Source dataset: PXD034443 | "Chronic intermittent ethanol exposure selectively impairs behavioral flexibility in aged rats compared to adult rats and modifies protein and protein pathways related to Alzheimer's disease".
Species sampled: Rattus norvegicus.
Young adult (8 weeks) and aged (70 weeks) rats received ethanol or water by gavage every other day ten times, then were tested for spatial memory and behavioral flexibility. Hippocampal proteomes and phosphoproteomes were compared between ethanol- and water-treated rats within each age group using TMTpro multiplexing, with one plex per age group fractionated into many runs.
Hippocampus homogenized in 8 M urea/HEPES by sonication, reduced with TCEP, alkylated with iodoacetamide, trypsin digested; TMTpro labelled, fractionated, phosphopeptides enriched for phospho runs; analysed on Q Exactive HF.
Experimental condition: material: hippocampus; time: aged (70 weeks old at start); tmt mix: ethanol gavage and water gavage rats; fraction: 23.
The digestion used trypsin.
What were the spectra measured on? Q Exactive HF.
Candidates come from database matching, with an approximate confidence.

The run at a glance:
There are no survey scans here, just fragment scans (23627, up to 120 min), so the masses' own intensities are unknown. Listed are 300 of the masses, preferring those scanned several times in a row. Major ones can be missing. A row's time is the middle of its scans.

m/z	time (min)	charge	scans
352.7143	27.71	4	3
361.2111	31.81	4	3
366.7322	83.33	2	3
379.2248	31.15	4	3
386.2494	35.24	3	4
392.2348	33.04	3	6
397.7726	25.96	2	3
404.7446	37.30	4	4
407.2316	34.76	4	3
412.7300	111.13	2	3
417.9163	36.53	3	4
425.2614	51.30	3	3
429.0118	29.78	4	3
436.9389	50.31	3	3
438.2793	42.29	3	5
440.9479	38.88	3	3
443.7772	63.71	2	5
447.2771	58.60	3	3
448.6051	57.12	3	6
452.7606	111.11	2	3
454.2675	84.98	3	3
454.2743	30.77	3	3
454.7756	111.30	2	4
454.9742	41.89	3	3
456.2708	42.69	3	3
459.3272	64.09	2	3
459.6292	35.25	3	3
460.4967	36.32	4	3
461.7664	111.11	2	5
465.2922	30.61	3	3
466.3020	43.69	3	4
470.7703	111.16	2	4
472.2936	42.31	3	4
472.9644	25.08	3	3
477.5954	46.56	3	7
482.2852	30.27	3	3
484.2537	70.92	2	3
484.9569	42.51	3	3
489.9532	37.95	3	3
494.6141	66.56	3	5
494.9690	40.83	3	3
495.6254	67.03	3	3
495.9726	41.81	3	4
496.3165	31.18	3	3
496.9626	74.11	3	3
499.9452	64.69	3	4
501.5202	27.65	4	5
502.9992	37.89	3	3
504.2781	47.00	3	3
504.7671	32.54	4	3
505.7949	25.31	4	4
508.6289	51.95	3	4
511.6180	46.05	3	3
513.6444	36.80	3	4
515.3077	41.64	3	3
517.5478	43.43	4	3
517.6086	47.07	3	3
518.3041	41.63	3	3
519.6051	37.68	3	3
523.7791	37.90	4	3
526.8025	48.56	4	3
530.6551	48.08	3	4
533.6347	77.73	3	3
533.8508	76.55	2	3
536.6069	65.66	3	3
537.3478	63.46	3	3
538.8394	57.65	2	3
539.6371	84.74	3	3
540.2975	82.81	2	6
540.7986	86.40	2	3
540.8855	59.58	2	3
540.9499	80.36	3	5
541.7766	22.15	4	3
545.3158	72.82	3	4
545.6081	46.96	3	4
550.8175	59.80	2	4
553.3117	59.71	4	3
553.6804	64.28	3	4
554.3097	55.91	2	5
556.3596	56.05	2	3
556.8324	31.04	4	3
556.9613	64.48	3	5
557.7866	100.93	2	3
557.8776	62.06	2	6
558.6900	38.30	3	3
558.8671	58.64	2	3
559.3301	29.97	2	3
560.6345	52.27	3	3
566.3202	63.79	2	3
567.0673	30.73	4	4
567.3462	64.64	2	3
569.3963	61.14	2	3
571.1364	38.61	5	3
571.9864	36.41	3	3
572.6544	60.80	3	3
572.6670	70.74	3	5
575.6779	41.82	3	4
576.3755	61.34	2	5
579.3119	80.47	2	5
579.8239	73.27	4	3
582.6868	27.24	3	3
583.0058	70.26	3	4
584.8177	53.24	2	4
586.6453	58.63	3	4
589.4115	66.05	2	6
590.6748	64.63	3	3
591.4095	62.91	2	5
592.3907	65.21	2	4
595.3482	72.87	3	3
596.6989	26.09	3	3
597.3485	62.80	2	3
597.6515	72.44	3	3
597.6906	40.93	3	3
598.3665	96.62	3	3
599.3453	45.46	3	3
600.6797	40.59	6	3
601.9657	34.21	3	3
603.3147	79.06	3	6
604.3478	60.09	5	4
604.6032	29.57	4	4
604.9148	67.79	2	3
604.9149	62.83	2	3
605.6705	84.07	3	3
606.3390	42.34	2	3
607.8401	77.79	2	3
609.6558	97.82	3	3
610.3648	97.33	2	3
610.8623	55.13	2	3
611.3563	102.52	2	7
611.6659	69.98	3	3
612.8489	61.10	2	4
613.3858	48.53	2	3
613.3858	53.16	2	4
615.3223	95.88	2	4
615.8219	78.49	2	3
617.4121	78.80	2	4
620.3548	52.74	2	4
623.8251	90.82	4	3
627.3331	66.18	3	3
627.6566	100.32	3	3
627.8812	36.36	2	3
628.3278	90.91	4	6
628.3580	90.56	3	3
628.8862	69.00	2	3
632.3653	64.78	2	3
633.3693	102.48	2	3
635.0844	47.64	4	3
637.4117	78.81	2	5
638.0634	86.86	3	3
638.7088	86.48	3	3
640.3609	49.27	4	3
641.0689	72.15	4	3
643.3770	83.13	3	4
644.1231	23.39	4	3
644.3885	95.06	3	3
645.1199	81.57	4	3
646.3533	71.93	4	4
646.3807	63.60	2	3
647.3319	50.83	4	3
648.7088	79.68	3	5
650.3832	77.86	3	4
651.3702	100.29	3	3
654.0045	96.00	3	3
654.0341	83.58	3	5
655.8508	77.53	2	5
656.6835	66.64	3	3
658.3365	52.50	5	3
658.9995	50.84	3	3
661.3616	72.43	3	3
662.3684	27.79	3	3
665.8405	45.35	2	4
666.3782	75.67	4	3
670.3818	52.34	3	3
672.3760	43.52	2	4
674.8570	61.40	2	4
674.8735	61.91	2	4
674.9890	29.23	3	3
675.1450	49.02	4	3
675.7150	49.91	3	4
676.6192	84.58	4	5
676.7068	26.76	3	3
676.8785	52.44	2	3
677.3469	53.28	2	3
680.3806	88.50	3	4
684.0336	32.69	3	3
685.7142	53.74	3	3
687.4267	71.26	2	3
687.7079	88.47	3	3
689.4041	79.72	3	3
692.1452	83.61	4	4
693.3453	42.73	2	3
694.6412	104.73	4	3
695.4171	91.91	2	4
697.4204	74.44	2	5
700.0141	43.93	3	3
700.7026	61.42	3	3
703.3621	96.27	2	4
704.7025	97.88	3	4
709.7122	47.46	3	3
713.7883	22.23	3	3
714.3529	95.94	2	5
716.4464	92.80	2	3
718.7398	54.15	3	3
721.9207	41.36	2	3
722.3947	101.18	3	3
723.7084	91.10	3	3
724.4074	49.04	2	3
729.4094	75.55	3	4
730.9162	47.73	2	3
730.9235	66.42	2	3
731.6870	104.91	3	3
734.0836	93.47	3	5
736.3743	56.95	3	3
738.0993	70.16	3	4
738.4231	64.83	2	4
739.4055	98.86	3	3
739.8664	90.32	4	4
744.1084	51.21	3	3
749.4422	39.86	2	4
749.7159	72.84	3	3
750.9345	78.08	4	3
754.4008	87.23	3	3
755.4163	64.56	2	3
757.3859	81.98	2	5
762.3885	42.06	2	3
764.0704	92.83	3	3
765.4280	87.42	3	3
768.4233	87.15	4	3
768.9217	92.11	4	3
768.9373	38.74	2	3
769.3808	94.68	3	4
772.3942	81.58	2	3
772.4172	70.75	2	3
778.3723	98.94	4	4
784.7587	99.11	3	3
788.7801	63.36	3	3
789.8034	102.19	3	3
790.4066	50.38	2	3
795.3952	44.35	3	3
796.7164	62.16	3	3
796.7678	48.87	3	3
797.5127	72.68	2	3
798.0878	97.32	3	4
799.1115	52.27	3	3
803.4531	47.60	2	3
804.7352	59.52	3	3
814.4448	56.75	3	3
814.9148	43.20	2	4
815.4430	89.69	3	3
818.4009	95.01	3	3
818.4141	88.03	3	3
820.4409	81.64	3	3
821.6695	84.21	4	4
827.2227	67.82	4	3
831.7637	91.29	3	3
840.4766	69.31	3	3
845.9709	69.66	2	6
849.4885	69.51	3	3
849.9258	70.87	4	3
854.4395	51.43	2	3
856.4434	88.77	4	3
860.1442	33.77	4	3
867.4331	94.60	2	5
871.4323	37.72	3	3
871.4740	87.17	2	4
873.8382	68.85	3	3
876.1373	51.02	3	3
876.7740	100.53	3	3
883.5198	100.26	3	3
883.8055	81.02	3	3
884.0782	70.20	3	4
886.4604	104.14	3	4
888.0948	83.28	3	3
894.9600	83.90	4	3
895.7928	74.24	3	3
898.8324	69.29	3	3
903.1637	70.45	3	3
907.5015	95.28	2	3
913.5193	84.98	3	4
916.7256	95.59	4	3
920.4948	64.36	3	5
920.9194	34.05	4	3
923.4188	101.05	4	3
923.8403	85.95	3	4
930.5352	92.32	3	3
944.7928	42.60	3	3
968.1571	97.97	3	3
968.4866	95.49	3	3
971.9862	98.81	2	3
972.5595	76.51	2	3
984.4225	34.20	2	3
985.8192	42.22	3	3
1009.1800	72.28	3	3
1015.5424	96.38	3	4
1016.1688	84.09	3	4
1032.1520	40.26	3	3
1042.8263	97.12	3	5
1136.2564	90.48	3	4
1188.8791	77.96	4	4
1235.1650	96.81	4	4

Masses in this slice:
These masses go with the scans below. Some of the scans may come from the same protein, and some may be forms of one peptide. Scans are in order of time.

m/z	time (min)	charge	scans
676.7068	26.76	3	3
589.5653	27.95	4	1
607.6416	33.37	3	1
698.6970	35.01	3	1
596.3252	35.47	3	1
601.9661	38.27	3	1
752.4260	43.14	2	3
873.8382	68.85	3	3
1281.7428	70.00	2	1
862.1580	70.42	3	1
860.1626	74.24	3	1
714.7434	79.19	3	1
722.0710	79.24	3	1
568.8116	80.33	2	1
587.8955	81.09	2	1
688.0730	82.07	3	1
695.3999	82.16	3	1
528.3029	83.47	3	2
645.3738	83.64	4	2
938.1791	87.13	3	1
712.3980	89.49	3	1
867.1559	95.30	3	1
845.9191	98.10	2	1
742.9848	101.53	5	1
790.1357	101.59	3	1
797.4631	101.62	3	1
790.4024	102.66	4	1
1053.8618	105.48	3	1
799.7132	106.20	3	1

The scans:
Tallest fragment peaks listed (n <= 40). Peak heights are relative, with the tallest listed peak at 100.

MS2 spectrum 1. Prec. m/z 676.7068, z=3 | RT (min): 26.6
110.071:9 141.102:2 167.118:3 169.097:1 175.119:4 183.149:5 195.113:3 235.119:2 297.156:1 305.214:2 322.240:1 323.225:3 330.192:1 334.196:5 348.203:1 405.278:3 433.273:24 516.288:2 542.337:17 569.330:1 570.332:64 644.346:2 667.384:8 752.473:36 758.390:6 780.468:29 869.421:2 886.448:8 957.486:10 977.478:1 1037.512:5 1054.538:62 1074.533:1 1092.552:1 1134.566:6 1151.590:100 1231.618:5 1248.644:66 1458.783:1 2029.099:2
Annotation:
m/z 110.071: imm. H
m/z 141.102: internal-PA-CO
m/z 167.118: internal-PP-CO
m/z 169.097: internal-PA
m/z 175.119: y1
m/z 195.113: internal-PP
m/z 235.119: internal-HP
m/z 297.156: internal-PAQ
m/z 305.214: cleaved tag
m/z 334.196: b3++
m/z 348.203: internal-HPL
m/z 405.278: a1
m/z 433.273: b1
m/z 516.288: y4
m/z 542.337: a2
m/z 570.332: b2
m/z 644.346: y5
m/z 667.384: b3
m/z 752.473: a4
m/z 758.390: y6
m/z 780.468: b4
m/z 869.421: y7-NH3
m/z 886.448: y7
m/z 957.486: y8
m/z 1037.512: y9-NH3
m/z 1054.538: y9
m/z 1134.566: y10-NH3
m/z 1151.590: y10
m/z 1231.618: y11-NH3
m/z 1248.644: y11
m/z 1458.783: y13
Possible identities:
1. (+304.21)-QHPLPPPAQNQNQVR (confidence 99%)

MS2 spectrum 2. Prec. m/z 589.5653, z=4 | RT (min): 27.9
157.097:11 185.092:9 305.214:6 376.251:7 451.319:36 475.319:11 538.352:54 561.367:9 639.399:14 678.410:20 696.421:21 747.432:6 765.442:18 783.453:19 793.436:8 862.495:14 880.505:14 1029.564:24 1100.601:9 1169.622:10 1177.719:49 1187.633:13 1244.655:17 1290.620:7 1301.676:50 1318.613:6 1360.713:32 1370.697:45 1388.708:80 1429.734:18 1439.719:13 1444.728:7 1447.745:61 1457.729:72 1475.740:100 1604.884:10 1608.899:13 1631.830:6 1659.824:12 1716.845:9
Annotation:
m/z 157.097: internal-SP-CO
m/z 185.092: internal-SP
m/z 305.214: cleaved tag
m/z 451.319: y1
m/z 538.352: y2
m/z 639.399: y3
m/z 678.410: y4-H2O
m/z 696.421: y4
m/z 765.442: y5-H2O
m/z 783.453: y5
m/z 862.495: y6-H2O
m/z 880.505: y6
m/z 1029.564: b6
m/z 1100.601: b7
m/z 1169.622: b8-H2O
m/z 1187.633: b8
m/z 1244.655: b9
m/z 1301.676: b10
m/z 1360.713: a11
m/z 1370.697: b11-H2O
m/z 1388.708: b11
m/z 1447.745: a12
m/z 1457.729: b12-H2O
m/z 1475.740: b12
m/z 1631.830: a14
m/z 1659.824: b14
m/z 1716.845: b15
Possible identities:
1. (+304.21)-VQRPEDASGGSSPSGTSK(+304.21) (confidence 99%)

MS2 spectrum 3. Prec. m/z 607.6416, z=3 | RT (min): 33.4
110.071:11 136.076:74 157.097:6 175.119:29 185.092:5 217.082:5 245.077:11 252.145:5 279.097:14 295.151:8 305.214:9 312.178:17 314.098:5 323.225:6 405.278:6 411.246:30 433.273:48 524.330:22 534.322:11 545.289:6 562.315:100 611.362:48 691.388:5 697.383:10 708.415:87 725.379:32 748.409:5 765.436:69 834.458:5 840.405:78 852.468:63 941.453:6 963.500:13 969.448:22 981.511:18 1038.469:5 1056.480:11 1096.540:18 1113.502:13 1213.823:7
Annotation:
m/z 110.071: imm. H
m/z 136.076: imm. Y
m/z 157.097: internal-PS-CO
m/z 175.119: y1
m/z 185.092: internal-PS
m/z 217.082: internal-ES
m/z 245.077: internal-DE
m/z 279.097: internal-YD
m/z 295.151: y2-NH3
m/z 305.214: cleaved tag
m/z 312.178: y2
m/z 405.278: a1
m/z 411.246: y3
m/z 433.273: b1
m/z 524.330: y4
m/z 534.322: a2
m/z 545.289: b2-NH3
m/z 562.315: b2
m/z 611.362: y5
m/z 691.388: y6-NH3
m/z 697.383: a3
m/z 708.415: y6
m/z 725.379: b3
m/z 748.409: y7-NH3
m/z 765.436: y7
m/z 834.458: y8-H2O
m/z 840.405: b4
m/z 852.468: y8
m/z 941.453: a5
m/z 963.500: y9-H2O
m/z 969.448: b5
m/z 981.511: y9
m/z 1038.469: b6-H2O
m/z 1056.480: b6
m/z 1096.540: y10
m/z 1113.502: b7
Possible identities:
1. (+304.21)-QEYDESGPSIVHR (confidence 99%)

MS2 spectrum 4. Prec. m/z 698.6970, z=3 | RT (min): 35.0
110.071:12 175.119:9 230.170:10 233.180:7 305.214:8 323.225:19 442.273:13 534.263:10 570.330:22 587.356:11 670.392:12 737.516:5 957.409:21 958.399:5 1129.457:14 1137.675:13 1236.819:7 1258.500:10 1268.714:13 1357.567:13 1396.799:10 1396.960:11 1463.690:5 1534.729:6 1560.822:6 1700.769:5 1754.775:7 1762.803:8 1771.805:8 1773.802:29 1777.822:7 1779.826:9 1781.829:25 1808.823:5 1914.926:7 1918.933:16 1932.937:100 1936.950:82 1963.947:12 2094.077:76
Annotation:
m/z 175.119: y1
m/z 305.214: cleaved tag
m/z 534.263: y5
m/z 737.516: b1
m/z 957.409: y8
m/z 1129.457: y10
m/z 1137.675: b5
m/z 1258.500: y11
m/z 1268.714: b6
m/z 1357.567: y12
m/z 1560.822: b8
m/z 2094.077: prec
Possible identities:
1. (+304.21)-K(+304.21)VEGDMYESANSR (confidence 99%)

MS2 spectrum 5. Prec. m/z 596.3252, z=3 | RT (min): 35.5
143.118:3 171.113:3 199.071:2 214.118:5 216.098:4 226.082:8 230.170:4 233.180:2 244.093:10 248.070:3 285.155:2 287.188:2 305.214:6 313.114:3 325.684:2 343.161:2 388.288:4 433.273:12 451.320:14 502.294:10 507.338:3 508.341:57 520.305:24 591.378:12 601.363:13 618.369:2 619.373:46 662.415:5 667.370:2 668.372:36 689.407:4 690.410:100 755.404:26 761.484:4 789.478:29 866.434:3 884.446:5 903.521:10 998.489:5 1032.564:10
Annotation:
m/z 143.118: internal-VA-CO
m/z 171.113: internal-VA
m/z 214.118: internal-VN
m/z 216.098: internal-NE-CO
m/z 226.082: internal-NE-H2O
m/z 244.093: internal-NE
m/z 248.070: internal-SC(+57.02)
m/z 285.155: internal-AVN
m/z 305.214: cleaved tag
m/z 343.161: internal-VNE
m/z 433.273: b1
m/z 451.320: y1
m/z 502.294: b2-H2O
m/z 508.341: y2
m/z 520.305: b2
m/z 591.378: a3
m/z 601.363: b3-H2O
m/z 619.373: b3
m/z 662.415: a4
m/z 668.372: y3
m/z 690.410: b4
m/z 755.404: y4
m/z 761.484: a5
m/z 789.478: b5
m/z 866.434: y5-H2O
m/z 884.446: y5
m/z 903.521: b6
m/z 998.489: y6
m/z 1032.564: b7
Possible identities:
1. (+304.21)-QSVAVNESC(+57.02)GK(+304.21) (confidence 99%)

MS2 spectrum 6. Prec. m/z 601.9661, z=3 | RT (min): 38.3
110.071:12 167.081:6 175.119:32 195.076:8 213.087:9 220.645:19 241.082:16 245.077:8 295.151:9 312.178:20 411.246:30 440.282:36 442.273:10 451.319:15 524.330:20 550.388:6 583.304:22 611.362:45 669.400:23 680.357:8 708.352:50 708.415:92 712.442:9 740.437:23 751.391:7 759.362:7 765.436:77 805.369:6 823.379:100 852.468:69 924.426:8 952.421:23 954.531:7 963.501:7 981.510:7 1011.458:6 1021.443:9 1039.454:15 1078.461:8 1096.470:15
Compared with scan 3, the neutral mass is about 17.03 Da lighter. Recurring here: that scan's y2, y3, y4, y5, y6, y7, y8 and y9. Shifted by that mass: scan 3's b3 to 708.352, b4 to 823.379, b5 to 952.421, b6 to 1039.454, b7 to 1096.470.
Annotation:
m/z 110.071: imm. H
m/z 175.119: y1
m/z 245.077: internal-DE
m/z 295.151: y2-NH3
m/z 312.178: y2
m/z 411.246: y3
m/z 524.330: y4
m/z 611.362: y5
m/z 680.357: a3
m/z 708.352: b3
m/z 708.415: y6
m/z 765.436: y7
m/z 805.369: b4-H2O
m/z 823.379: b4
m/z 852.468: y8
m/z 924.426: a5
m/z 952.421: b5
m/z 963.501: y9-H2O
m/z 981.510: y9
m/z 1011.458: a6
m/z 1021.443: b6-H2O
m/z 1039.454: b6
m/z 1078.461: b7-H2O
m/z 1096.470: b7
Possible identities:
1. (+304.21)-Q(-17.03)EYDESGPSIVHR (confidence 70%)

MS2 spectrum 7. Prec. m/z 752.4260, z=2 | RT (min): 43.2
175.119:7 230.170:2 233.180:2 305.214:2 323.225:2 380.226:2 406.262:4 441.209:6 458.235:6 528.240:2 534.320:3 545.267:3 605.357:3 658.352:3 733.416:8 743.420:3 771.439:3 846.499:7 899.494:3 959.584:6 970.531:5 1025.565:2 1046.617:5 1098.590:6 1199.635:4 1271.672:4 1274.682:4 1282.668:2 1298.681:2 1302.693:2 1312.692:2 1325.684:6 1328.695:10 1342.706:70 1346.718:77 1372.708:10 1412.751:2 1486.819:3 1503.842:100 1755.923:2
Annotation:
m/z 175.119: y1
m/z 305.214: cleaved tag
m/z 406.262: b1
m/z 441.209: y4-NH3
m/z 458.235: y4
m/z 528.240: y5-NH3
m/z 534.320: b2
m/z 545.267: y5
m/z 605.357: b3
m/z 658.352: y6
m/z 733.416: b4
m/z 743.420: prec-H2O++
m/z 771.439: y7
m/z 846.499: b5
m/z 899.494: y8
m/z 959.584: b6
m/z 970.531: y9
m/z 1046.617: b7
m/z 1098.590: y10
m/z 1503.842: prec
Possible identities:
1. (+304.21)-TQAQLLSPGER (confidence 99%)

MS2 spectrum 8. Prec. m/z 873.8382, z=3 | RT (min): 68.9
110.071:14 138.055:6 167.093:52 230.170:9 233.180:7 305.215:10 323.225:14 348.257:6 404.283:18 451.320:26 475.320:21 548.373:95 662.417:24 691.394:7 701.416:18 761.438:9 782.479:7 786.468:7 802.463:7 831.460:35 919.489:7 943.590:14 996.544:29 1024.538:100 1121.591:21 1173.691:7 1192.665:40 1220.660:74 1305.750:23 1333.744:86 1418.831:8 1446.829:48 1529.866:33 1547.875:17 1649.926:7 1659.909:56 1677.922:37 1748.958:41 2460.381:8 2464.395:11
Annotation:
m/z 110.071: imm. H
m/z 305.215: cleaved tag
m/z 404.283: b1
m/z 451.320: y1
m/z 475.320: b2
m/z 548.373: y2
m/z 662.417: y3
m/z 701.416: b4
m/z 943.590: y6
m/z 996.544: a6
m/z 1024.538: b6
m/z 1121.591: b7
m/z 1173.691: y8
m/z 1192.665: a8
m/z 1220.660: b8
m/z 1305.750: a9
m/z 1333.744: b9
m/z 1418.831: a10
m/z 1446.829: b10
m/z 1529.866: b11-H2O
m/z 1547.875: b11
Possible identities:
1. (+304.21)-VAPEEH(+57.02)PVLLTEAPLNPK(+304.21) (confidence 70%)

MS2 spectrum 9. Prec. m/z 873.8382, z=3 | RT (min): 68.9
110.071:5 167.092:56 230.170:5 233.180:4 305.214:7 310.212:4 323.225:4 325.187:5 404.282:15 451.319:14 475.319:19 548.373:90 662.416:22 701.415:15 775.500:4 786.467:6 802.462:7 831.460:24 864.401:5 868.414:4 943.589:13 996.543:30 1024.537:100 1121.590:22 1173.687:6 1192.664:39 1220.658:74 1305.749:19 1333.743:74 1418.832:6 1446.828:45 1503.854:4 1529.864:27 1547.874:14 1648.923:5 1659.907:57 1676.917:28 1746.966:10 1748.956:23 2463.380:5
Annotation:
m/z 110.071: imm. H
m/z 305.214: cleaved tag
m/z 310.212: internal-PVL
m/z 325.187: internal-PLN
m/z 404.282: b1
m/z 451.319: y1
m/z 475.319: b2
m/z 548.373: y2
m/z 662.416: y3
m/z 701.415: b4
m/z 775.500: y4
m/z 943.589: y6
m/z 996.543: a6
m/z 1024.537: b6
m/z 1121.590: b7
m/z 1173.687: y8
m/z 1192.664: a8
m/z 1220.658: b8
m/z 1305.749: a9
m/z 1333.743: b9
m/z 1418.832: a10
m/z 1446.828: b10
m/z 1529.864: b11-H2O
m/z 1547.874: b11
m/z 1648.923: a12
m/z 1676.917: b12
Possible identities:
1. (+304.21)-VAPEEH(+57.02)PVLLTEAPLNPK(+304.21) (confidence 70%)

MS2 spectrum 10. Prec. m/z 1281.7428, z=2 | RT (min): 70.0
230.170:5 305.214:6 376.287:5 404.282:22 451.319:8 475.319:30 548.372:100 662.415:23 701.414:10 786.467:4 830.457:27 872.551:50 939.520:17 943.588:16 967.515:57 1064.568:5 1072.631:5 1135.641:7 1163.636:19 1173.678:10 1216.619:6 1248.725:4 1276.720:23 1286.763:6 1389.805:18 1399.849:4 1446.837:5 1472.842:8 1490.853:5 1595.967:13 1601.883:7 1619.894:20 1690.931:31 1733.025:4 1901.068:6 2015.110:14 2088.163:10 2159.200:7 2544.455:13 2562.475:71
Annotation:
m/z 305.214: cleaved tag
m/z 376.287: a1
m/z 404.282: b1
m/z 451.319: y1
m/z 475.319: b2
m/z 548.372: y2
m/z 662.415: y3
m/z 701.414: b4
m/z 830.457: b5
m/z 872.551: y5
m/z 939.520: a6
m/z 943.588: y6
m/z 967.515: b6
m/z 1064.568: b7
m/z 1072.631: y7
m/z 1135.641: a8
m/z 1163.636: b8
m/z 1173.678: y8
m/z 1248.725: a9
m/z 1276.720: b9
m/z 1286.763: y9
m/z 1389.805: b10
m/z 1399.849: y10
m/z 1472.842: b11-H2O
m/z 1490.853: b11
m/z 1595.967: y12
m/z 1601.883: b12-H2O
m/z 1619.894: b12
m/z 1690.931: b13
m/z 1733.025: y13
m/z 1901.068: b15
m/z 2015.110: b16
m/z 2088.163: y16
m/z 2159.200: y17
m/z 2562.475: prec
Possible identities:
1. (+304.21)-VAPEEHPVLLTEAPLNPK(+304.21) (confidence 99%)

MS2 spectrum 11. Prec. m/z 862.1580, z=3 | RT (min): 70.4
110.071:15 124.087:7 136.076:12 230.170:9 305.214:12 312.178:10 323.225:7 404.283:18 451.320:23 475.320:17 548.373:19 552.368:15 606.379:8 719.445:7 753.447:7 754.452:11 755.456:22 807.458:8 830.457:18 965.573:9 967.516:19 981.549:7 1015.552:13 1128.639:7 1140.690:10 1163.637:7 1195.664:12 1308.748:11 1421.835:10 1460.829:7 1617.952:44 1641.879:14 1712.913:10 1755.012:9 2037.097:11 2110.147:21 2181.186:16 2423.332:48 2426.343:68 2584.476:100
Against scan 10, this peptide measures about 21.98 Da heavier. The peaks in common include scan 10's b1, b2, b5, b6, b8, y1 and y2. Moved by the same mass: that scan's b12 to 1641.879, b13 to 1712.913, b16 to 2037.097, y8 to 1195.664, y9 to 1308.748.
Annotation:
m/z 110.071: imm. H
m/z 305.214: cleaved tag
m/z 404.283: b1
m/z 451.320: y1
m/z 475.320: b2
m/z 548.373: y2
m/z 830.457: b5
m/z 967.516: b6
m/z 1163.637: b8
m/z 1195.664: y8
m/z 1308.748: y9
m/z 1421.835: y10
m/z 1617.952: y12
m/z 1641.879: b12
m/z 1712.913: b13
m/z 1755.012: y13
m/z 2037.097: b16
m/z 2110.147: y16
m/z 2181.186: y17
m/z 2584.476: prec
Possible identities:
1. (+304.21)-VAPEEHPVLLTEAPLNPK(+304.21) with a sodium ion in place of a proton (+21.982 Da) (unlocalised) (confidence 90%)

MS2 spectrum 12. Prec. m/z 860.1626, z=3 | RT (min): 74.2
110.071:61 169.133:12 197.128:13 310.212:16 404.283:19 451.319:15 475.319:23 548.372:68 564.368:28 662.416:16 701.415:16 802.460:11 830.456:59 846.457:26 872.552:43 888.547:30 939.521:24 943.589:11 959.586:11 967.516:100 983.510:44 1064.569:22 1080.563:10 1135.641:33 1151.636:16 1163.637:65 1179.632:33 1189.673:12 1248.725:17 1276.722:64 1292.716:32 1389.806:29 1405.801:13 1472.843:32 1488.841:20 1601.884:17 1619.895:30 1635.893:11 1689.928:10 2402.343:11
Compared with scan 10, this peptide measures about 15.99 Da heavier. Shared peaks include that scan's b7, b8, b9, b10, b12, y1, y2 and y3. Shifted by that mass: that scan's y5 to 888.547, y6 to 959.586, y8 to 1189.673.
Annotation:
m/z 110.071: imm. H
m/z 169.133: internal-PV-CO
m/z 197.128: internal-PV
m/z 310.212: internal-PVL
m/z 404.283: b1
m/z 451.319: y1
m/z 475.319: b2
m/z 548.372: y2
m/z 662.416: y3
m/z 701.415: b4
m/z 802.460: a5
m/z 830.456: b5
m/z 888.547: y5
m/z 939.521: a6
m/z 959.586: y6
m/z 967.516: b6
m/z 1064.569: b7
m/z 1135.641: a8
m/z 1163.637: b8
m/z 1189.673: y8
m/z 1248.725: a9
m/z 1276.722: b9
m/z 1389.806: b10
m/z 1472.843: b11-H2O
m/z 1601.884: b12-H2O
m/z 1619.895: b12
Possible identities:
1. (+304.21)-VAPEEHPVLLTEAP(+15.99)LNPK(+304.21) (confidence 60%)

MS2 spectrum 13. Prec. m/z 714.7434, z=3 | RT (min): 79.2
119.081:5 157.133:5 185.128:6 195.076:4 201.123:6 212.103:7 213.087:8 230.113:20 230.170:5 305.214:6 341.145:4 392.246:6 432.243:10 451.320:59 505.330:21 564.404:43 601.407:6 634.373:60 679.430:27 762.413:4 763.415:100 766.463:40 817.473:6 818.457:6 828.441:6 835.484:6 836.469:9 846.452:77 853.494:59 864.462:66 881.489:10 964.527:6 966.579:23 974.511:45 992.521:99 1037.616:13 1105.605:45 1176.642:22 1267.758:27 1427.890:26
Annotation:
m/z 157.133: internal-LA-CO
m/z 185.128: internal-LA
m/z 201.123: internal-LS
m/z 212.103: internal-TQ-H2O
m/z 230.113: internal-TQ
m/z 305.214: cleaved tag
m/z 392.246: b1
m/z 451.320: y1
m/z 505.330: b2
m/z 564.404: y2
m/z 634.373: b3
m/z 679.430: y3
m/z 763.415: b4
m/z 766.463: y4
m/z 835.484: y5-H2O
m/z 836.469: y5-NH3
m/z 846.452: b5-H2O
m/z 853.494: y5
m/z 864.462: b5
m/z 964.527: a6
m/z 966.579: y6
m/z 974.511: b6-H2O
m/z 992.521: b6
m/z 1037.616: y7
m/z 1105.605: b7
m/z 1176.642: b8
Possible identities:
1. (+304.21)-SLEETQLALSSDLK(+304.21) (confidence 99%)

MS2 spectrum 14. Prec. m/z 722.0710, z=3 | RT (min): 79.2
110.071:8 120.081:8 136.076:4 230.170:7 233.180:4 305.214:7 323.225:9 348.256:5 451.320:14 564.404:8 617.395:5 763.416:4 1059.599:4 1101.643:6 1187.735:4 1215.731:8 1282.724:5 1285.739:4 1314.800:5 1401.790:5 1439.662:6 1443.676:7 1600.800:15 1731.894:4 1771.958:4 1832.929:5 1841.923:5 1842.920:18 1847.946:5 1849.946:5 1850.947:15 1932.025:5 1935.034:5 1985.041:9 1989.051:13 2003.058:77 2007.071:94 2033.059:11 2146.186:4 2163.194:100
Annotation:
m/z 305.214: cleaved tag
m/z 451.320: y1
m/z 564.404: y2
m/z 763.416: b4
m/z 1059.599: y7
m/z 1282.724: y9-H2O
m/z 1401.790: y10
m/z 1600.800: b12
Possible identities:
1. (+304.21)-SLEETQLALSSDLK(+304.21) + a sodium ion in place of a proton (+21.982 Da) (site open) (confidence 40%)

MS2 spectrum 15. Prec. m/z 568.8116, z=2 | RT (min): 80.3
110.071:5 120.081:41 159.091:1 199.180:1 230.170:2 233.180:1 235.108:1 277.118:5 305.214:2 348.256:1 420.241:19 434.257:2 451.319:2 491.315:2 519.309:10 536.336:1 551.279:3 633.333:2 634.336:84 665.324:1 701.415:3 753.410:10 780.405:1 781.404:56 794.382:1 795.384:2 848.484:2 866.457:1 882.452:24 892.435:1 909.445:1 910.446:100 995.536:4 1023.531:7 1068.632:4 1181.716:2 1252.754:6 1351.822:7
Annotation: none
Possible identities: unknown

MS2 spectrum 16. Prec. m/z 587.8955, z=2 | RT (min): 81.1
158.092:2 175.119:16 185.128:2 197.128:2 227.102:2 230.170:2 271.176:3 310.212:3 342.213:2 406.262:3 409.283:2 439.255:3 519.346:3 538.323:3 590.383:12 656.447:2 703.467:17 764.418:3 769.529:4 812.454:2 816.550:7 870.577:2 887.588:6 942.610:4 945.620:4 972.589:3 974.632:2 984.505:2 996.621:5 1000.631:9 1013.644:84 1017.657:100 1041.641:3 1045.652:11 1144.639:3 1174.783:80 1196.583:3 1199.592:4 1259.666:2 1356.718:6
Annotation:
m/z 158.092: y1-NH3
m/z 175.119: y1
m/z 271.176: y2-NH3
m/z 342.213: y3-NH3
m/z 406.262: b1
m/z 519.346: b2
m/z 590.383: b3
m/z 656.447: y6
m/z 703.467: b4
m/z 769.529: y7
m/z 816.550: b5
m/z 887.588: b6
m/z 1174.783: prec
Possible identities:
1. (+304.21)-TLAILALR (confidence 99%)

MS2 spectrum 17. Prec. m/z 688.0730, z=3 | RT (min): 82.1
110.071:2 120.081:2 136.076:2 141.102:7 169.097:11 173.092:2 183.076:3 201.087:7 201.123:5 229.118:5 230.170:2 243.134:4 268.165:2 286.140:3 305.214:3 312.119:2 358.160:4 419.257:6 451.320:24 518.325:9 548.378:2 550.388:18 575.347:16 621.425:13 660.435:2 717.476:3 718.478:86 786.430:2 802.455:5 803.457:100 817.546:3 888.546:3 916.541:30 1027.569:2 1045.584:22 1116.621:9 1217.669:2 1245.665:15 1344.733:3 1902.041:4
Annotation:
m/z 141.102: internal-PA-CO
m/z 169.097: internal-PA
m/z 173.092: internal-EA-CO
m/z 183.076: internal-EA-H2O
m/z 201.087: internal-EA
m/z 201.123: internal-LD-CO
m/z 229.118: internal-LD
m/z 243.134: internal-IE
m/z 268.165: internal-VPA
m/z 286.140: internal-GLD
m/z 305.214: cleaved tag
m/z 358.160: internal-DIE
m/z 419.257: b1
m/z 451.320: y1
m/z 518.325: b2
m/z 550.388: y2
m/z 575.347: b3
m/z 621.425: y3
m/z 718.478: y4
m/z 786.430: b5-NH3
m/z 803.457: b5
m/z 817.546: y5
m/z 888.546: a6
m/z 916.541: b6
m/z 1027.569: b7-H2O
m/z 1045.584: b7
m/z 1116.621: b8
m/z 1217.669: a9
m/z 1245.665: b9
m/z 1344.733: b10
Possible identities:
1. (+304.21)-NVGLDIEAEVPAVK(+304.21) (confidence 99%)

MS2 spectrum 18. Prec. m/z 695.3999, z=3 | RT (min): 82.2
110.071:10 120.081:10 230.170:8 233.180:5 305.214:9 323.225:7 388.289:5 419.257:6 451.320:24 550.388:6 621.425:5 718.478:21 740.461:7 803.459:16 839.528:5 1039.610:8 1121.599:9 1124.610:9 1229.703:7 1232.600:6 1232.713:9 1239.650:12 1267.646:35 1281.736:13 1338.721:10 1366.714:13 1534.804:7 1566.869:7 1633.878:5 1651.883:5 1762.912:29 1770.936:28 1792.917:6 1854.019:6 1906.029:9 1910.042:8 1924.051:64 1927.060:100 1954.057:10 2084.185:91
Against scan 17, this peptide measures about 21.98 Da heavier. Recurring here: scan 17's b1, b5, y1, y2, y3 and y4. Shifted by that mass: scan 17's b9 to 1267.646, b10 to 1366.714.
Annotation:
m/z 305.214: cleaved tag
m/z 419.257: b1
m/z 451.320: y1
m/z 550.388: y2
m/z 621.425: y3
m/z 718.478: y4
m/z 803.459: b5
m/z 1239.650: a9
m/z 1267.646: b9
m/z 1281.736: y9
m/z 1338.721: a10
m/z 1366.714: b10
m/z 1534.804: b12
m/z 1566.869: y12
m/z 1633.878: b13
m/z 2084.185: prec
Possible identities:
1. (+304.21)-NVGLDIEAEVPAVK(+304.21) plus a sodium ion in place of a proton (+21.982 Da), site not determined (confidence 90%)

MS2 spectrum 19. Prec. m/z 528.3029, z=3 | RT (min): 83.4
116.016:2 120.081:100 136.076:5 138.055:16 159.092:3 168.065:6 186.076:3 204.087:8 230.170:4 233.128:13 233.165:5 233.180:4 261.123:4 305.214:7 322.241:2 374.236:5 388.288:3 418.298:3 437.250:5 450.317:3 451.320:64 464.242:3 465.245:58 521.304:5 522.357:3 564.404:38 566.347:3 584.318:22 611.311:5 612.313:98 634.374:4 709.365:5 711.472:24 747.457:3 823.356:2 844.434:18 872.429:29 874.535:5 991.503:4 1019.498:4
Annotation:
m/z 120.081: imm. F
m/z 136.076: imm. Y
m/z 233.128: internal-PY-CO
m/z 261.123: internal-PY
m/z 305.214: cleaved tag
m/z 437.250: a1
m/z 451.320: y1
m/z 465.245: b1
m/z 564.404: y2
m/z 584.318: a2
m/z 612.313: b2
m/z 709.365: b3
m/z 711.472: y3
m/z 844.434: a4
m/z 872.429: b4
m/z 874.535: y4
m/z 991.503: a5
m/z 1019.498: b5
Possible identities:
1. (+304.21)-C(+57.02)FPYFLK(+304.21) (confidence 99%)

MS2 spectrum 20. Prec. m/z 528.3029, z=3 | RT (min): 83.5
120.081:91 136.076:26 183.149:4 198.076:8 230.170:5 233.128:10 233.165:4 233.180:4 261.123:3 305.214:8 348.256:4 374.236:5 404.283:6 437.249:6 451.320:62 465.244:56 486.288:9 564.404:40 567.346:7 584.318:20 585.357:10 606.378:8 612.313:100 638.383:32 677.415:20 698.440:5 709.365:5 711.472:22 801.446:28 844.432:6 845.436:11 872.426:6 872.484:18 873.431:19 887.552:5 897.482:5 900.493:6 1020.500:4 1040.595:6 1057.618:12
Same precursor as scan 19 and at about the same time. Recurring here: scan 19's b1, b2, b3, b4, y1, y2 and y3.
Annotation:
m/z 120.081: imm. F
m/z 136.076: imm. Y
m/z 233.128: internal-PY-CO
m/z 261.123: internal-PY
m/z 305.214: cleaved tag
m/z 437.249: a1
m/z 451.320: y1
m/z 465.244: b1
m/z 564.404: y2
m/z 584.318: a2
m/z 612.313: b2
m/z 709.365: b3
m/z 711.472: y3
m/z 844.432: a4
m/z 872.426: b4
Possible identities:
1. (+304.21)-C(+57.02)FPYFLK(+304.21) (confidence 99%)

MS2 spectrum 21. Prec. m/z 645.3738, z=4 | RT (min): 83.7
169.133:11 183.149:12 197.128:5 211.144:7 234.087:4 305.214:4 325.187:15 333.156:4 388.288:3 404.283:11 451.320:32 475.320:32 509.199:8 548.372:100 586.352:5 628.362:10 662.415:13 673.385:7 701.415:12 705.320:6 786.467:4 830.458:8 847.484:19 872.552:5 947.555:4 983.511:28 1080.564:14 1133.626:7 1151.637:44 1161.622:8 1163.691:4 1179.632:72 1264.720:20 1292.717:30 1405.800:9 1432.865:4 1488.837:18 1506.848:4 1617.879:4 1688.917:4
Against scan 10, this peptide measures about 16.00 Da heavier. Shared peaks include scan 10's b1, b2, b4, b5, y1, y2, y3 and y5. Shifted by that mass: scan 10's b6 to 983.511, b7 to 1080.564, b8 to 1179.632, b9 to 1292.717, b10 to 1405.800.
Annotation:
m/z 169.133: internal-PV-CO
m/z 183.149: internal-PL-CO
m/z 197.128: internal-PV
m/z 211.144: internal-PL
m/z 305.214: cleaved tag
m/z 325.187: internal-PLN
m/z 404.283: b1
m/z 451.320: y1
m/z 475.320: b2
m/z 509.199: internal-PEEH(+15.99)
m/z 548.372: y2
m/z 662.415: y3
m/z 701.415: b4
m/z 705.320: internal-PEEH(+15.99)PV
m/z 830.458: b5
m/z 872.552: y5
m/z 983.511: b6
m/z 1080.564: b7
m/z 1151.637: a8
m/z 1161.622: b8-H2O
m/z 1179.632: b8
m/z 1264.720: a9
m/z 1292.717: b9
m/z 1405.800: b10
m/z 1488.837: b11-H2O
m/z 1506.848: b11
m/z 1617.879: b12-H2O
m/z 1688.917: b13-H2O
Possible identities:
1. (+304.21)-VAPEEH(+15.99)PVLLTEAPLNPK(+304.21) (confidence 85%)
2. (+304.21)-VAPEEHP(+15.99)VLLTEAPLNPK(+304.21) (confidence 5%)

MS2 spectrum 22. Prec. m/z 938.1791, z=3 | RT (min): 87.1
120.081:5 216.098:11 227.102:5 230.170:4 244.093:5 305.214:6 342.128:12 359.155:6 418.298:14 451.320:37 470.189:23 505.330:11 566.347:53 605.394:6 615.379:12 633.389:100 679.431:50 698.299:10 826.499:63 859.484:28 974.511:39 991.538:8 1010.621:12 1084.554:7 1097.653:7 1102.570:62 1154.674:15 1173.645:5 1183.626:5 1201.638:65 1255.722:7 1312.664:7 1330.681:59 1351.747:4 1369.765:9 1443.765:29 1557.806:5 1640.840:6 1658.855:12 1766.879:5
Annotation:
m/z 120.081: imm. F
m/z 216.098: internal-SQ
m/z 227.102: internal-PE
m/z 244.093: internal-DQ
m/z 305.214: cleaved tag
m/z 342.128: internal-PED
m/z 418.298: b1
m/z 451.320: y1
m/z 470.189: internal-QPED
m/z 505.330: b2
m/z 566.347: y2
m/z 605.394: a3
m/z 615.379: b3-H2O
m/z 633.389: b3
m/z 679.431: y3
m/z 698.299: internal-PEDQVE
m/z 826.499: y4
m/z 859.484: b5
m/z 974.511: b6
m/z 1010.621: y6
m/z 1084.554: b7-H2O
m/z 1097.653: y7
m/z 1102.570: b7
m/z 1154.674: y8
m/z 1173.645: a8
m/z 1183.626: b8-H2O
m/z 1201.638: b8
m/z 1255.722: y9
m/z 1312.664: b9-H2O
m/z 1330.681: b9
m/z 1351.747: y10-H2O
m/z 1369.765: y10
m/z 1443.765: b10
m/z 1557.806: b11
m/z 1640.840: b12-H2O
m/z 1658.855: b12
Possible identities:
1. (+304.21)-LSQPEDQVEINTGSALFIDK(+304.21) (confidence 99%)

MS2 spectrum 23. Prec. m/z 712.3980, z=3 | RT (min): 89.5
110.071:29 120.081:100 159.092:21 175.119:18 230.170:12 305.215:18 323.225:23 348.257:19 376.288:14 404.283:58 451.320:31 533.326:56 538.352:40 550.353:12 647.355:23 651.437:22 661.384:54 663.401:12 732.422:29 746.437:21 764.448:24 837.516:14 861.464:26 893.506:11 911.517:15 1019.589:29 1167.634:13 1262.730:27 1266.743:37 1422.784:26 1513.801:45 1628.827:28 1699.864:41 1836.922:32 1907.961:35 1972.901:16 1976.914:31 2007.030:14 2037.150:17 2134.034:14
Annotation:
m/z 120.081: imm. F
m/z 159.092: imm. W
m/z 305.215: cleaved tag
m/z 348.257: a1
m/z 451.320: y1
m/z 538.352: y2
m/z 651.437: y3
m/z 663.401: b4
m/z 746.437: b5-H2O
m/z 764.448: b5
m/z 837.516: y4
m/z 893.506: b6-H2O
m/z 911.517: b6
m/z 1167.634: b8
Possible identities:
1. (+304.21)-ASLSTFQQMWISK(+304.21) (confidence 99%)

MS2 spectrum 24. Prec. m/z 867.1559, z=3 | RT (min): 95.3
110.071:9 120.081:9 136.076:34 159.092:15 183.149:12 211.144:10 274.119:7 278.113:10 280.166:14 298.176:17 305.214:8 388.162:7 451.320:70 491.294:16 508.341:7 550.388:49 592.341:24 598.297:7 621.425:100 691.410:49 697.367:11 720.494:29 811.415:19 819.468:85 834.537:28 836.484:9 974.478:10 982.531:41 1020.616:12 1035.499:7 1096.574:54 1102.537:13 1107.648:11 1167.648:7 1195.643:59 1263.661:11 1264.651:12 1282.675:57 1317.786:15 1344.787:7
Annotation:
m/z 136.076: imm. Y
m/z 159.092: imm. W
m/z 183.149: internal-PL-CO
m/z 211.144: internal-PL
m/z 274.119: internal-SW
m/z 278.113: internal-YN
m/z 280.166: internal-SPL-H2O
m/z 298.176: internal-SPL
m/z 305.214: cleaved tag
m/z 388.162: internal-SWN
m/z 451.320: y1
m/z 491.294: b1
m/z 550.388: y2
m/z 592.341: b2
m/z 598.297: internal-PLSWN
m/z 621.425: y3
m/z 691.410: b3
m/z 697.367: internal-PLSWNV
m/z 720.494: y4
m/z 819.468: b4
m/z 834.537: y5
m/z 982.531: b5
m/z 1020.616: y6
m/z 1096.574: b6
m/z 1107.648: y7
m/z 1167.648: a7
m/z 1195.643: b7
m/z 1282.675: b8
m/z 1317.786: y9
Possible identities:
1. (+304.21)-WTVQYNVSPLSWNVAVK(+304.21) (confidence 99%)

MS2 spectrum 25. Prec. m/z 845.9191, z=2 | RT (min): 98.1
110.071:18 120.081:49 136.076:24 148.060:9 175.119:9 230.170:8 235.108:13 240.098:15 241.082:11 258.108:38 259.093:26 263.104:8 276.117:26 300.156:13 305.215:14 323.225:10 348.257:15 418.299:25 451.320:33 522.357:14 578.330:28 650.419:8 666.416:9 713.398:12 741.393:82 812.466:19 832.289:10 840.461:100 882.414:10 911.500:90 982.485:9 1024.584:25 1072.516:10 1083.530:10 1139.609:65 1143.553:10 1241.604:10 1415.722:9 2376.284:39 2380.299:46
Annotation:
m/z 120.081: imm. F
m/z 136.076: imm. Y
m/z 148.060: y1
m/z 235.108: internal-DF-CO
m/z 258.108: y2-H2O
m/z 259.093: y2-NH3
m/z 263.104: internal-DF
m/z 276.117: y2
m/z 300.156: internal-ALD
m/z 305.215: cleaved tag
m/z 418.299: b1
m/z 578.330: b2
m/z 713.398: a3
m/z 741.393: b3
m/z 812.466: a4
m/z 840.461: b4
m/z 911.500: b5
m/z 1024.584: b6
m/z 1139.609: b7
m/z 1415.722: b9
Possible identities:
1. (+304.21)-LC(+57.02)YVALDFEQE (confidence 99%)

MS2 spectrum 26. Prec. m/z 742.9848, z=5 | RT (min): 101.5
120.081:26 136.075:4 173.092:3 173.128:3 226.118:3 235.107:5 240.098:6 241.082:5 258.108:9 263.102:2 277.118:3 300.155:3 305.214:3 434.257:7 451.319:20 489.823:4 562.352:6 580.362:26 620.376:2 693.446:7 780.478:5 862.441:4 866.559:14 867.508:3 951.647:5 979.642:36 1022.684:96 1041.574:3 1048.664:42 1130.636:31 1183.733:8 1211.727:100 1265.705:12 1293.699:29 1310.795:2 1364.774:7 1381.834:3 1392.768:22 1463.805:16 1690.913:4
Annotation:
m/z 120.081: imm. F
m/z 136.075: imm. Y
m/z 173.092: internal-AT
m/z 235.107: internal-DF-CO
m/z 240.098: internal-EQ-H2O
m/z 258.108: internal-EQ
m/z 263.102: internal-DF
m/z 277.118: internal-FE
m/z 300.155: internal-ALD
m/z 305.214: cleaved tag
m/z 434.257: b1
m/z 451.319: y1
m/z 562.352: y2-H2O
m/z 580.362: y2
m/z 693.446: y3
m/z 780.478: y4
m/z 866.559: b2
m/z 867.508: y5
m/z 951.647: a3
m/z 979.642: b3
m/z 1041.574: y7
m/z 1130.636: b4
m/z 1265.705: a5
m/z 1293.699: b5
m/z 1364.774: a6
m/z 1392.768: b6
m/z 1463.805: b7
Possible identities:
1. (+304.21)-EK(+304.21)LC(+47.98)YVALDFEQEMATAASSSSLEK(+304.21) (confidence 90%)

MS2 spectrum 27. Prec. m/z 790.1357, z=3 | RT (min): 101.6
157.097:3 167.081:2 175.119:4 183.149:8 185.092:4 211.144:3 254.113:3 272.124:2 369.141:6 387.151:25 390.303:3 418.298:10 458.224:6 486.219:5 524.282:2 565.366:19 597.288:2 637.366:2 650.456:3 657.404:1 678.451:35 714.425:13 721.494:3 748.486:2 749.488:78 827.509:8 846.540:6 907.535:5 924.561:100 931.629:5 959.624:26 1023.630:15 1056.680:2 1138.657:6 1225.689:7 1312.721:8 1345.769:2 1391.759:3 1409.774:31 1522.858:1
Annotation:
m/z 157.097: internal-PS-CO
m/z 167.081: internal-PS-H2O
m/z 175.119: y1
m/z 183.149: internal-PL-CO
m/z 185.092: internal-PS
m/z 211.144: internal-PL
m/z 254.113: internal-PSS-H2O
m/z 272.124: internal-PSS
m/z 387.151: internal-PSSD
m/z 390.303: a1
m/z 418.298: b1
m/z 486.219: internal-PSSDV
m/z 524.282: internal-PLGQQ
m/z 565.366: b2
m/z 597.288: internal-PLPSSD
m/z 637.366: internal-PLGQQL
m/z 650.456: a3
m/z 657.404: y5
m/z 678.451: b3
m/z 714.425: y6
m/z 721.494: a4
m/z 749.488: b4
m/z 827.509: y7
m/z 846.540: b5
m/z 907.535: y8-NH3
m/z 924.561: y8
m/z 931.629: a6
m/z 959.624: b6
m/z 1023.630: y9
m/z 1056.680: b7
m/z 1138.657: y10
m/z 1225.689: y11
m/z 1312.721: y12
m/z 1345.769: b10
m/z 1391.759: y13-H2O
m/z 1409.774: y13
m/z 1522.858: y14
Possible identities:
1. (+304.21)-LFLAPLPSSDVPLGQQLLR (confidence 99%)

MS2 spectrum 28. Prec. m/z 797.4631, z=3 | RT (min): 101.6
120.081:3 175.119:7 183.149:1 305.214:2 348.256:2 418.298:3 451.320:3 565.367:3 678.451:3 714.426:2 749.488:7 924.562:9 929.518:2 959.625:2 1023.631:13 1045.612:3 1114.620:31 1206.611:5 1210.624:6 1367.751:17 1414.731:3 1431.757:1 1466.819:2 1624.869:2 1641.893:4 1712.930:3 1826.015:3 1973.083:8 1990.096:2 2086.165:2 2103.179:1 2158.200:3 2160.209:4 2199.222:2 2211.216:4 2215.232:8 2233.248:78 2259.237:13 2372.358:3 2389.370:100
Against scan 27, this peptide measures about 21.98 Da heavier. Shared peaks include scan 27's b2, b3, b4, b6, y1, y6, y8 and y9. Shifted by that mass: scan 27's b10 to 1367.751, y13 to 1431.757.
Annotation:
m/z 120.081: imm. F
m/z 175.119: y1
m/z 305.214: cleaved tag
m/z 418.298: b1
m/z 565.367: b2
m/z 678.451: b3
m/z 714.426: y6
m/z 749.488: b4
m/z 924.562: y8
m/z 959.625: b6
m/z 1023.631: y9
m/z 1367.751: b10
m/z 1414.731: y13-NH3
m/z 1431.757: y13
m/z 1466.819: b11
m/z 1624.869: y15-NH3
m/z 1641.893: y15
m/z 1712.930: y16
m/z 1826.015: y17
m/z 1973.083: y18
m/z 1990.096: b16
m/z 2086.165: b17-NH3
m/z 2103.179: b17
m/z 2199.222: b18-NH3
Possible identities:
1. (+304.21)-LFLAPLPSSDVPLGQQLLR with a sodium ion in place of a proton (+21.982 Da); the site is not settled (confidence 90%)

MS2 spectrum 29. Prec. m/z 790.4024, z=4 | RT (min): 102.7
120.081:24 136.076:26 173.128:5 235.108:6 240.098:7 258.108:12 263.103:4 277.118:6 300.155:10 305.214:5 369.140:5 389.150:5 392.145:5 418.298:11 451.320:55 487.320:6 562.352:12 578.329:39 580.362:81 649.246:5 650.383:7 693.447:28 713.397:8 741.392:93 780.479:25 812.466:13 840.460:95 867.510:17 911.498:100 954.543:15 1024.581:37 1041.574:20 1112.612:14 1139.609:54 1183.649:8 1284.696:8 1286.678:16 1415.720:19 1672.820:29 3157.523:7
Against scan 25, the neutral mass is about 1467.76 Da heavier. Recurring here: scan 25's b1, b2, b3, b4, b5, b6, b7 and b9.
Annotation:
m/z 120.081: imm. F
m/z 136.076: imm. Y
m/z 235.108: internal-DF-CO
m/z 240.098: internal-EQ-H2O
m/z 258.108: internal-EQ
m/z 263.103: internal-DF
m/z 277.118: internal-FE
m/z 300.155: internal-ALD
m/z 305.214: cleaved tag
m/z 389.150: internal-QEM
m/z 392.145: internal-DFE
m/z 418.298: b1
m/z 451.320: y1
m/z 562.352: y2-H2O
m/z 578.329: b2
m/z 580.362: y2
m/z 693.447: y3
m/z 713.397: a3
m/z 741.392: b3
m/z 780.479: y4
m/z 812.466: a4
m/z 840.460: b4
m/z 867.510: y5
m/z 911.498: b5
m/z 954.543: y6
m/z 1024.581: b6
m/z 1041.574: y7
m/z 1112.612: y8
m/z 1139.609: b7
m/z 1183.649: y9
m/z 1284.696: y10
m/z 1286.678: b8
m/z 1415.720: b9
m/z 1672.820: b11
Possible identities:
1. (+304.21)-LC(+57.02)YVALDFEQEMATAASSSSLEK(+304.21) (confidence 99%)

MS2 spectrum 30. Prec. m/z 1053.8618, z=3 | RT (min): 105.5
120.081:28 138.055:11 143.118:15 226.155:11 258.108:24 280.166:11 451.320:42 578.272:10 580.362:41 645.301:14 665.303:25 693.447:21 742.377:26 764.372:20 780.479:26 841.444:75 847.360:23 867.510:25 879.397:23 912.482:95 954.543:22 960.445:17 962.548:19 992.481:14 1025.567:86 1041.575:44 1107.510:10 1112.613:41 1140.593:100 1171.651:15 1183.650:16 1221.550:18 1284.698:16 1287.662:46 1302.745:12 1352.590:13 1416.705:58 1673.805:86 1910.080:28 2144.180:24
Annotation: none
Possible identities: none found

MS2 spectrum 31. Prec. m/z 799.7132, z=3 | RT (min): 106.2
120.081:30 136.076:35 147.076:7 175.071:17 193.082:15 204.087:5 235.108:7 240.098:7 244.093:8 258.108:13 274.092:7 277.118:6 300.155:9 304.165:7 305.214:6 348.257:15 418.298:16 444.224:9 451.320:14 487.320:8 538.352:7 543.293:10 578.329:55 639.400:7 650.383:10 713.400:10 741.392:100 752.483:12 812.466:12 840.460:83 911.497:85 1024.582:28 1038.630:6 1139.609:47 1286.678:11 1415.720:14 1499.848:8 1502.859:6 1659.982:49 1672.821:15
Relative to scan 25, this peptide measures about 706.29 Da heavier. Shared peaks include scan 25's b1, b2, b3, b4, b5, b6, b7 and b9.
Annotation:
m/z 120.081: imm. F
m/z 136.076: imm. Y
m/z 175.071: y2-H2O
m/z 193.082: y2
m/z 240.098: internal-EQ-H2O
m/z 258.108: internal-EQ
m/z 277.118: internal-FE
m/z 300.155: internal-ALD
m/z 305.214: cleaved tag
m/z 418.298: b1
m/z 578.329: b2
m/z 713.400: a3
m/z 741.392: b3
m/z 812.466: a4
m/z 840.460: b4
m/z 911.497: b5
m/z 1024.582: b6
m/z 1139.609: b7
m/z 1286.678: b8
m/z 1415.720: b9
m/z 1672.821: b11
Possible identities:
1. (+304.21)-LC(+57.02)YVALDFEQEMATAASSS (confidence 99%)

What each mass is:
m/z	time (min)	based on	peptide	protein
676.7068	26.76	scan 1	(+304.21)-QHPLPPPAQNQNQVR	Zyx
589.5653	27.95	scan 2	(+304.21)-VQRPEDASGGSSPSGTSK(+304.21)	Evl
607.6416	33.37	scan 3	(+304.21)-QEYDESGPSIVHR	Actg1 (or a close relative)
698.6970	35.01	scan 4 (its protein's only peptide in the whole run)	(+304.21)-K(+304.21)VEGDMYESANSR	Crebbp (rests on one peptide)
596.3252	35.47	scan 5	(+304.21)-QSVAVNESC(+57.02)GK(+304.21)	Zyx
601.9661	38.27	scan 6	(+304.21)-Q(-17.03)EYDESGPSIVHR (uncertain)	Actg1 (or a close relative), if the peptide is right
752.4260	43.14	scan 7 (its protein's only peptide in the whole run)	(+304.21)-TQAQLLSPGER	Ddi2 (rests on one peptide)
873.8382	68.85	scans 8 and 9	(+304.21)-VAPEEH(+57.02)PVLLTEAPLNPK(+304.21) (uncertain)	Actg1 (or a close relative), if the peptide is right
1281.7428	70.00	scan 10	(+304.21)-VAPEEHPVLLTEAPLNPK(+304.21)	Actg1 (or a close relative)
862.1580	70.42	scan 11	(+304.21)-VAPEEHPVLLTEAPLNPK(+304.21) with a sodium ion in place of a proton (+21.982 Da) (unlocalised)	Actg1 (or a close relative)
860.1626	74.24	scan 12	(+304.21)-VAPEEHPVLLTEAP(+15.99)LNPK(+304.21) (uncertain)	Actg1 (or a close relative), if the peptide is right
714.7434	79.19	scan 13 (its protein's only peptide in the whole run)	(+304.21)-SLEETQLALSSDLK(+304.21)	Ckap4 (rests on one peptide)
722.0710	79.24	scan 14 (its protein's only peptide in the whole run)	(+304.21)-SLEETQLALSSDLK(+304.21), carrying a sodium ion in place of a proton (+21.982 Da) at an undetermined site (only a guess)	Ckap4, if the peptide is right (rests on one peptide)
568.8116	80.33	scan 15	unlabelled	-
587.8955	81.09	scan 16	(+304.21)-TLAILALR	Tmt1a
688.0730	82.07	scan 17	(+304.21)-NVGLDIEAEVPAVK(+304.21)	Cct8
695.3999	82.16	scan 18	(+304.21)-NVGLDIEAEVPAVK(+304.21) plus a sodium ion in place of a proton (+21.982 Da), site not determined	Cct8
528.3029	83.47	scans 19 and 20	(+304.21)-C(+57.02)FPYFLK(+304.21)	Tmt1a
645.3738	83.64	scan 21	(+304.21)-VAPEEH(+15.99)PVLLTEAPLNPK(+304.21) (site uncertain)	Actg1 (or a close relative)
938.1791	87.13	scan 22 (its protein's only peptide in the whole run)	(+304.21)-LSQPEDQVEINTGSALFIDK(+304.21)	Serpina3l (rests on one peptide)
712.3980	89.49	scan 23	(+304.21)-ASLSTFQQMWISK(+304.21)	Actg1 (or a close relative)
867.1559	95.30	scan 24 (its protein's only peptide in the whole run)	(+304.21)-WTVQYNVSPLSWNVAVK(+304.21)	Ptpn9 (rests on one peptide)
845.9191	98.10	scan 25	(+304.21)-LC(+57.02)YVALDFEQE	Actg1 (or a close relative)
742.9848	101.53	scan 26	(+304.21)-EK(+304.21)LC(+47.98)YVALDFEQEMATAASSSSLEK(+304.21)	Actg1 (or a close relative)
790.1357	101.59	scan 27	(+304.21)-LFLAPLPSSDVPLGQQLLR	Agap3
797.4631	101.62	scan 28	(+304.21)-LFLAPLPSSDVPLGQQLLR plus a sodium ion in place of a proton (+21.982 Da), site not determined	Agap3
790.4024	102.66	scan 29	(+304.21)-LC(+57.02)YVALDFEQEMATAASSSSLEK(+304.21)	Actg1 (or a close relative)
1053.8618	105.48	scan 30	unlabelled	-
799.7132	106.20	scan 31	(+304.21)-LC(+57.02)YVALDFEQEMATAASSS	Actg1 (or a close relative)

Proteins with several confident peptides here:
- Scans 1 and 5: 2 peptides of Zyxin (Zyx, D4A7U1). These scans cover residues 424-438 and 471-481 of its 667 residues.
- Scans 3, 10, 11, 21, 23, 25, 26, 29 and 31: 7 peptides of Actin, cytoplasmic 2 (Actg1, P63259). These scans cover residues 96-113, 214-238 and 347-372 of its 375 residues. Each could also come from a close relative. Scans 6, 8, 9 and 12 may belong here too.
- Scans 16, 19 and 20: 2 peptides of Thiol methyltransferase 1A (Tmt1a, Q3KRE2). These scans cover residues 2-9 and 35-41 of its 252 residues.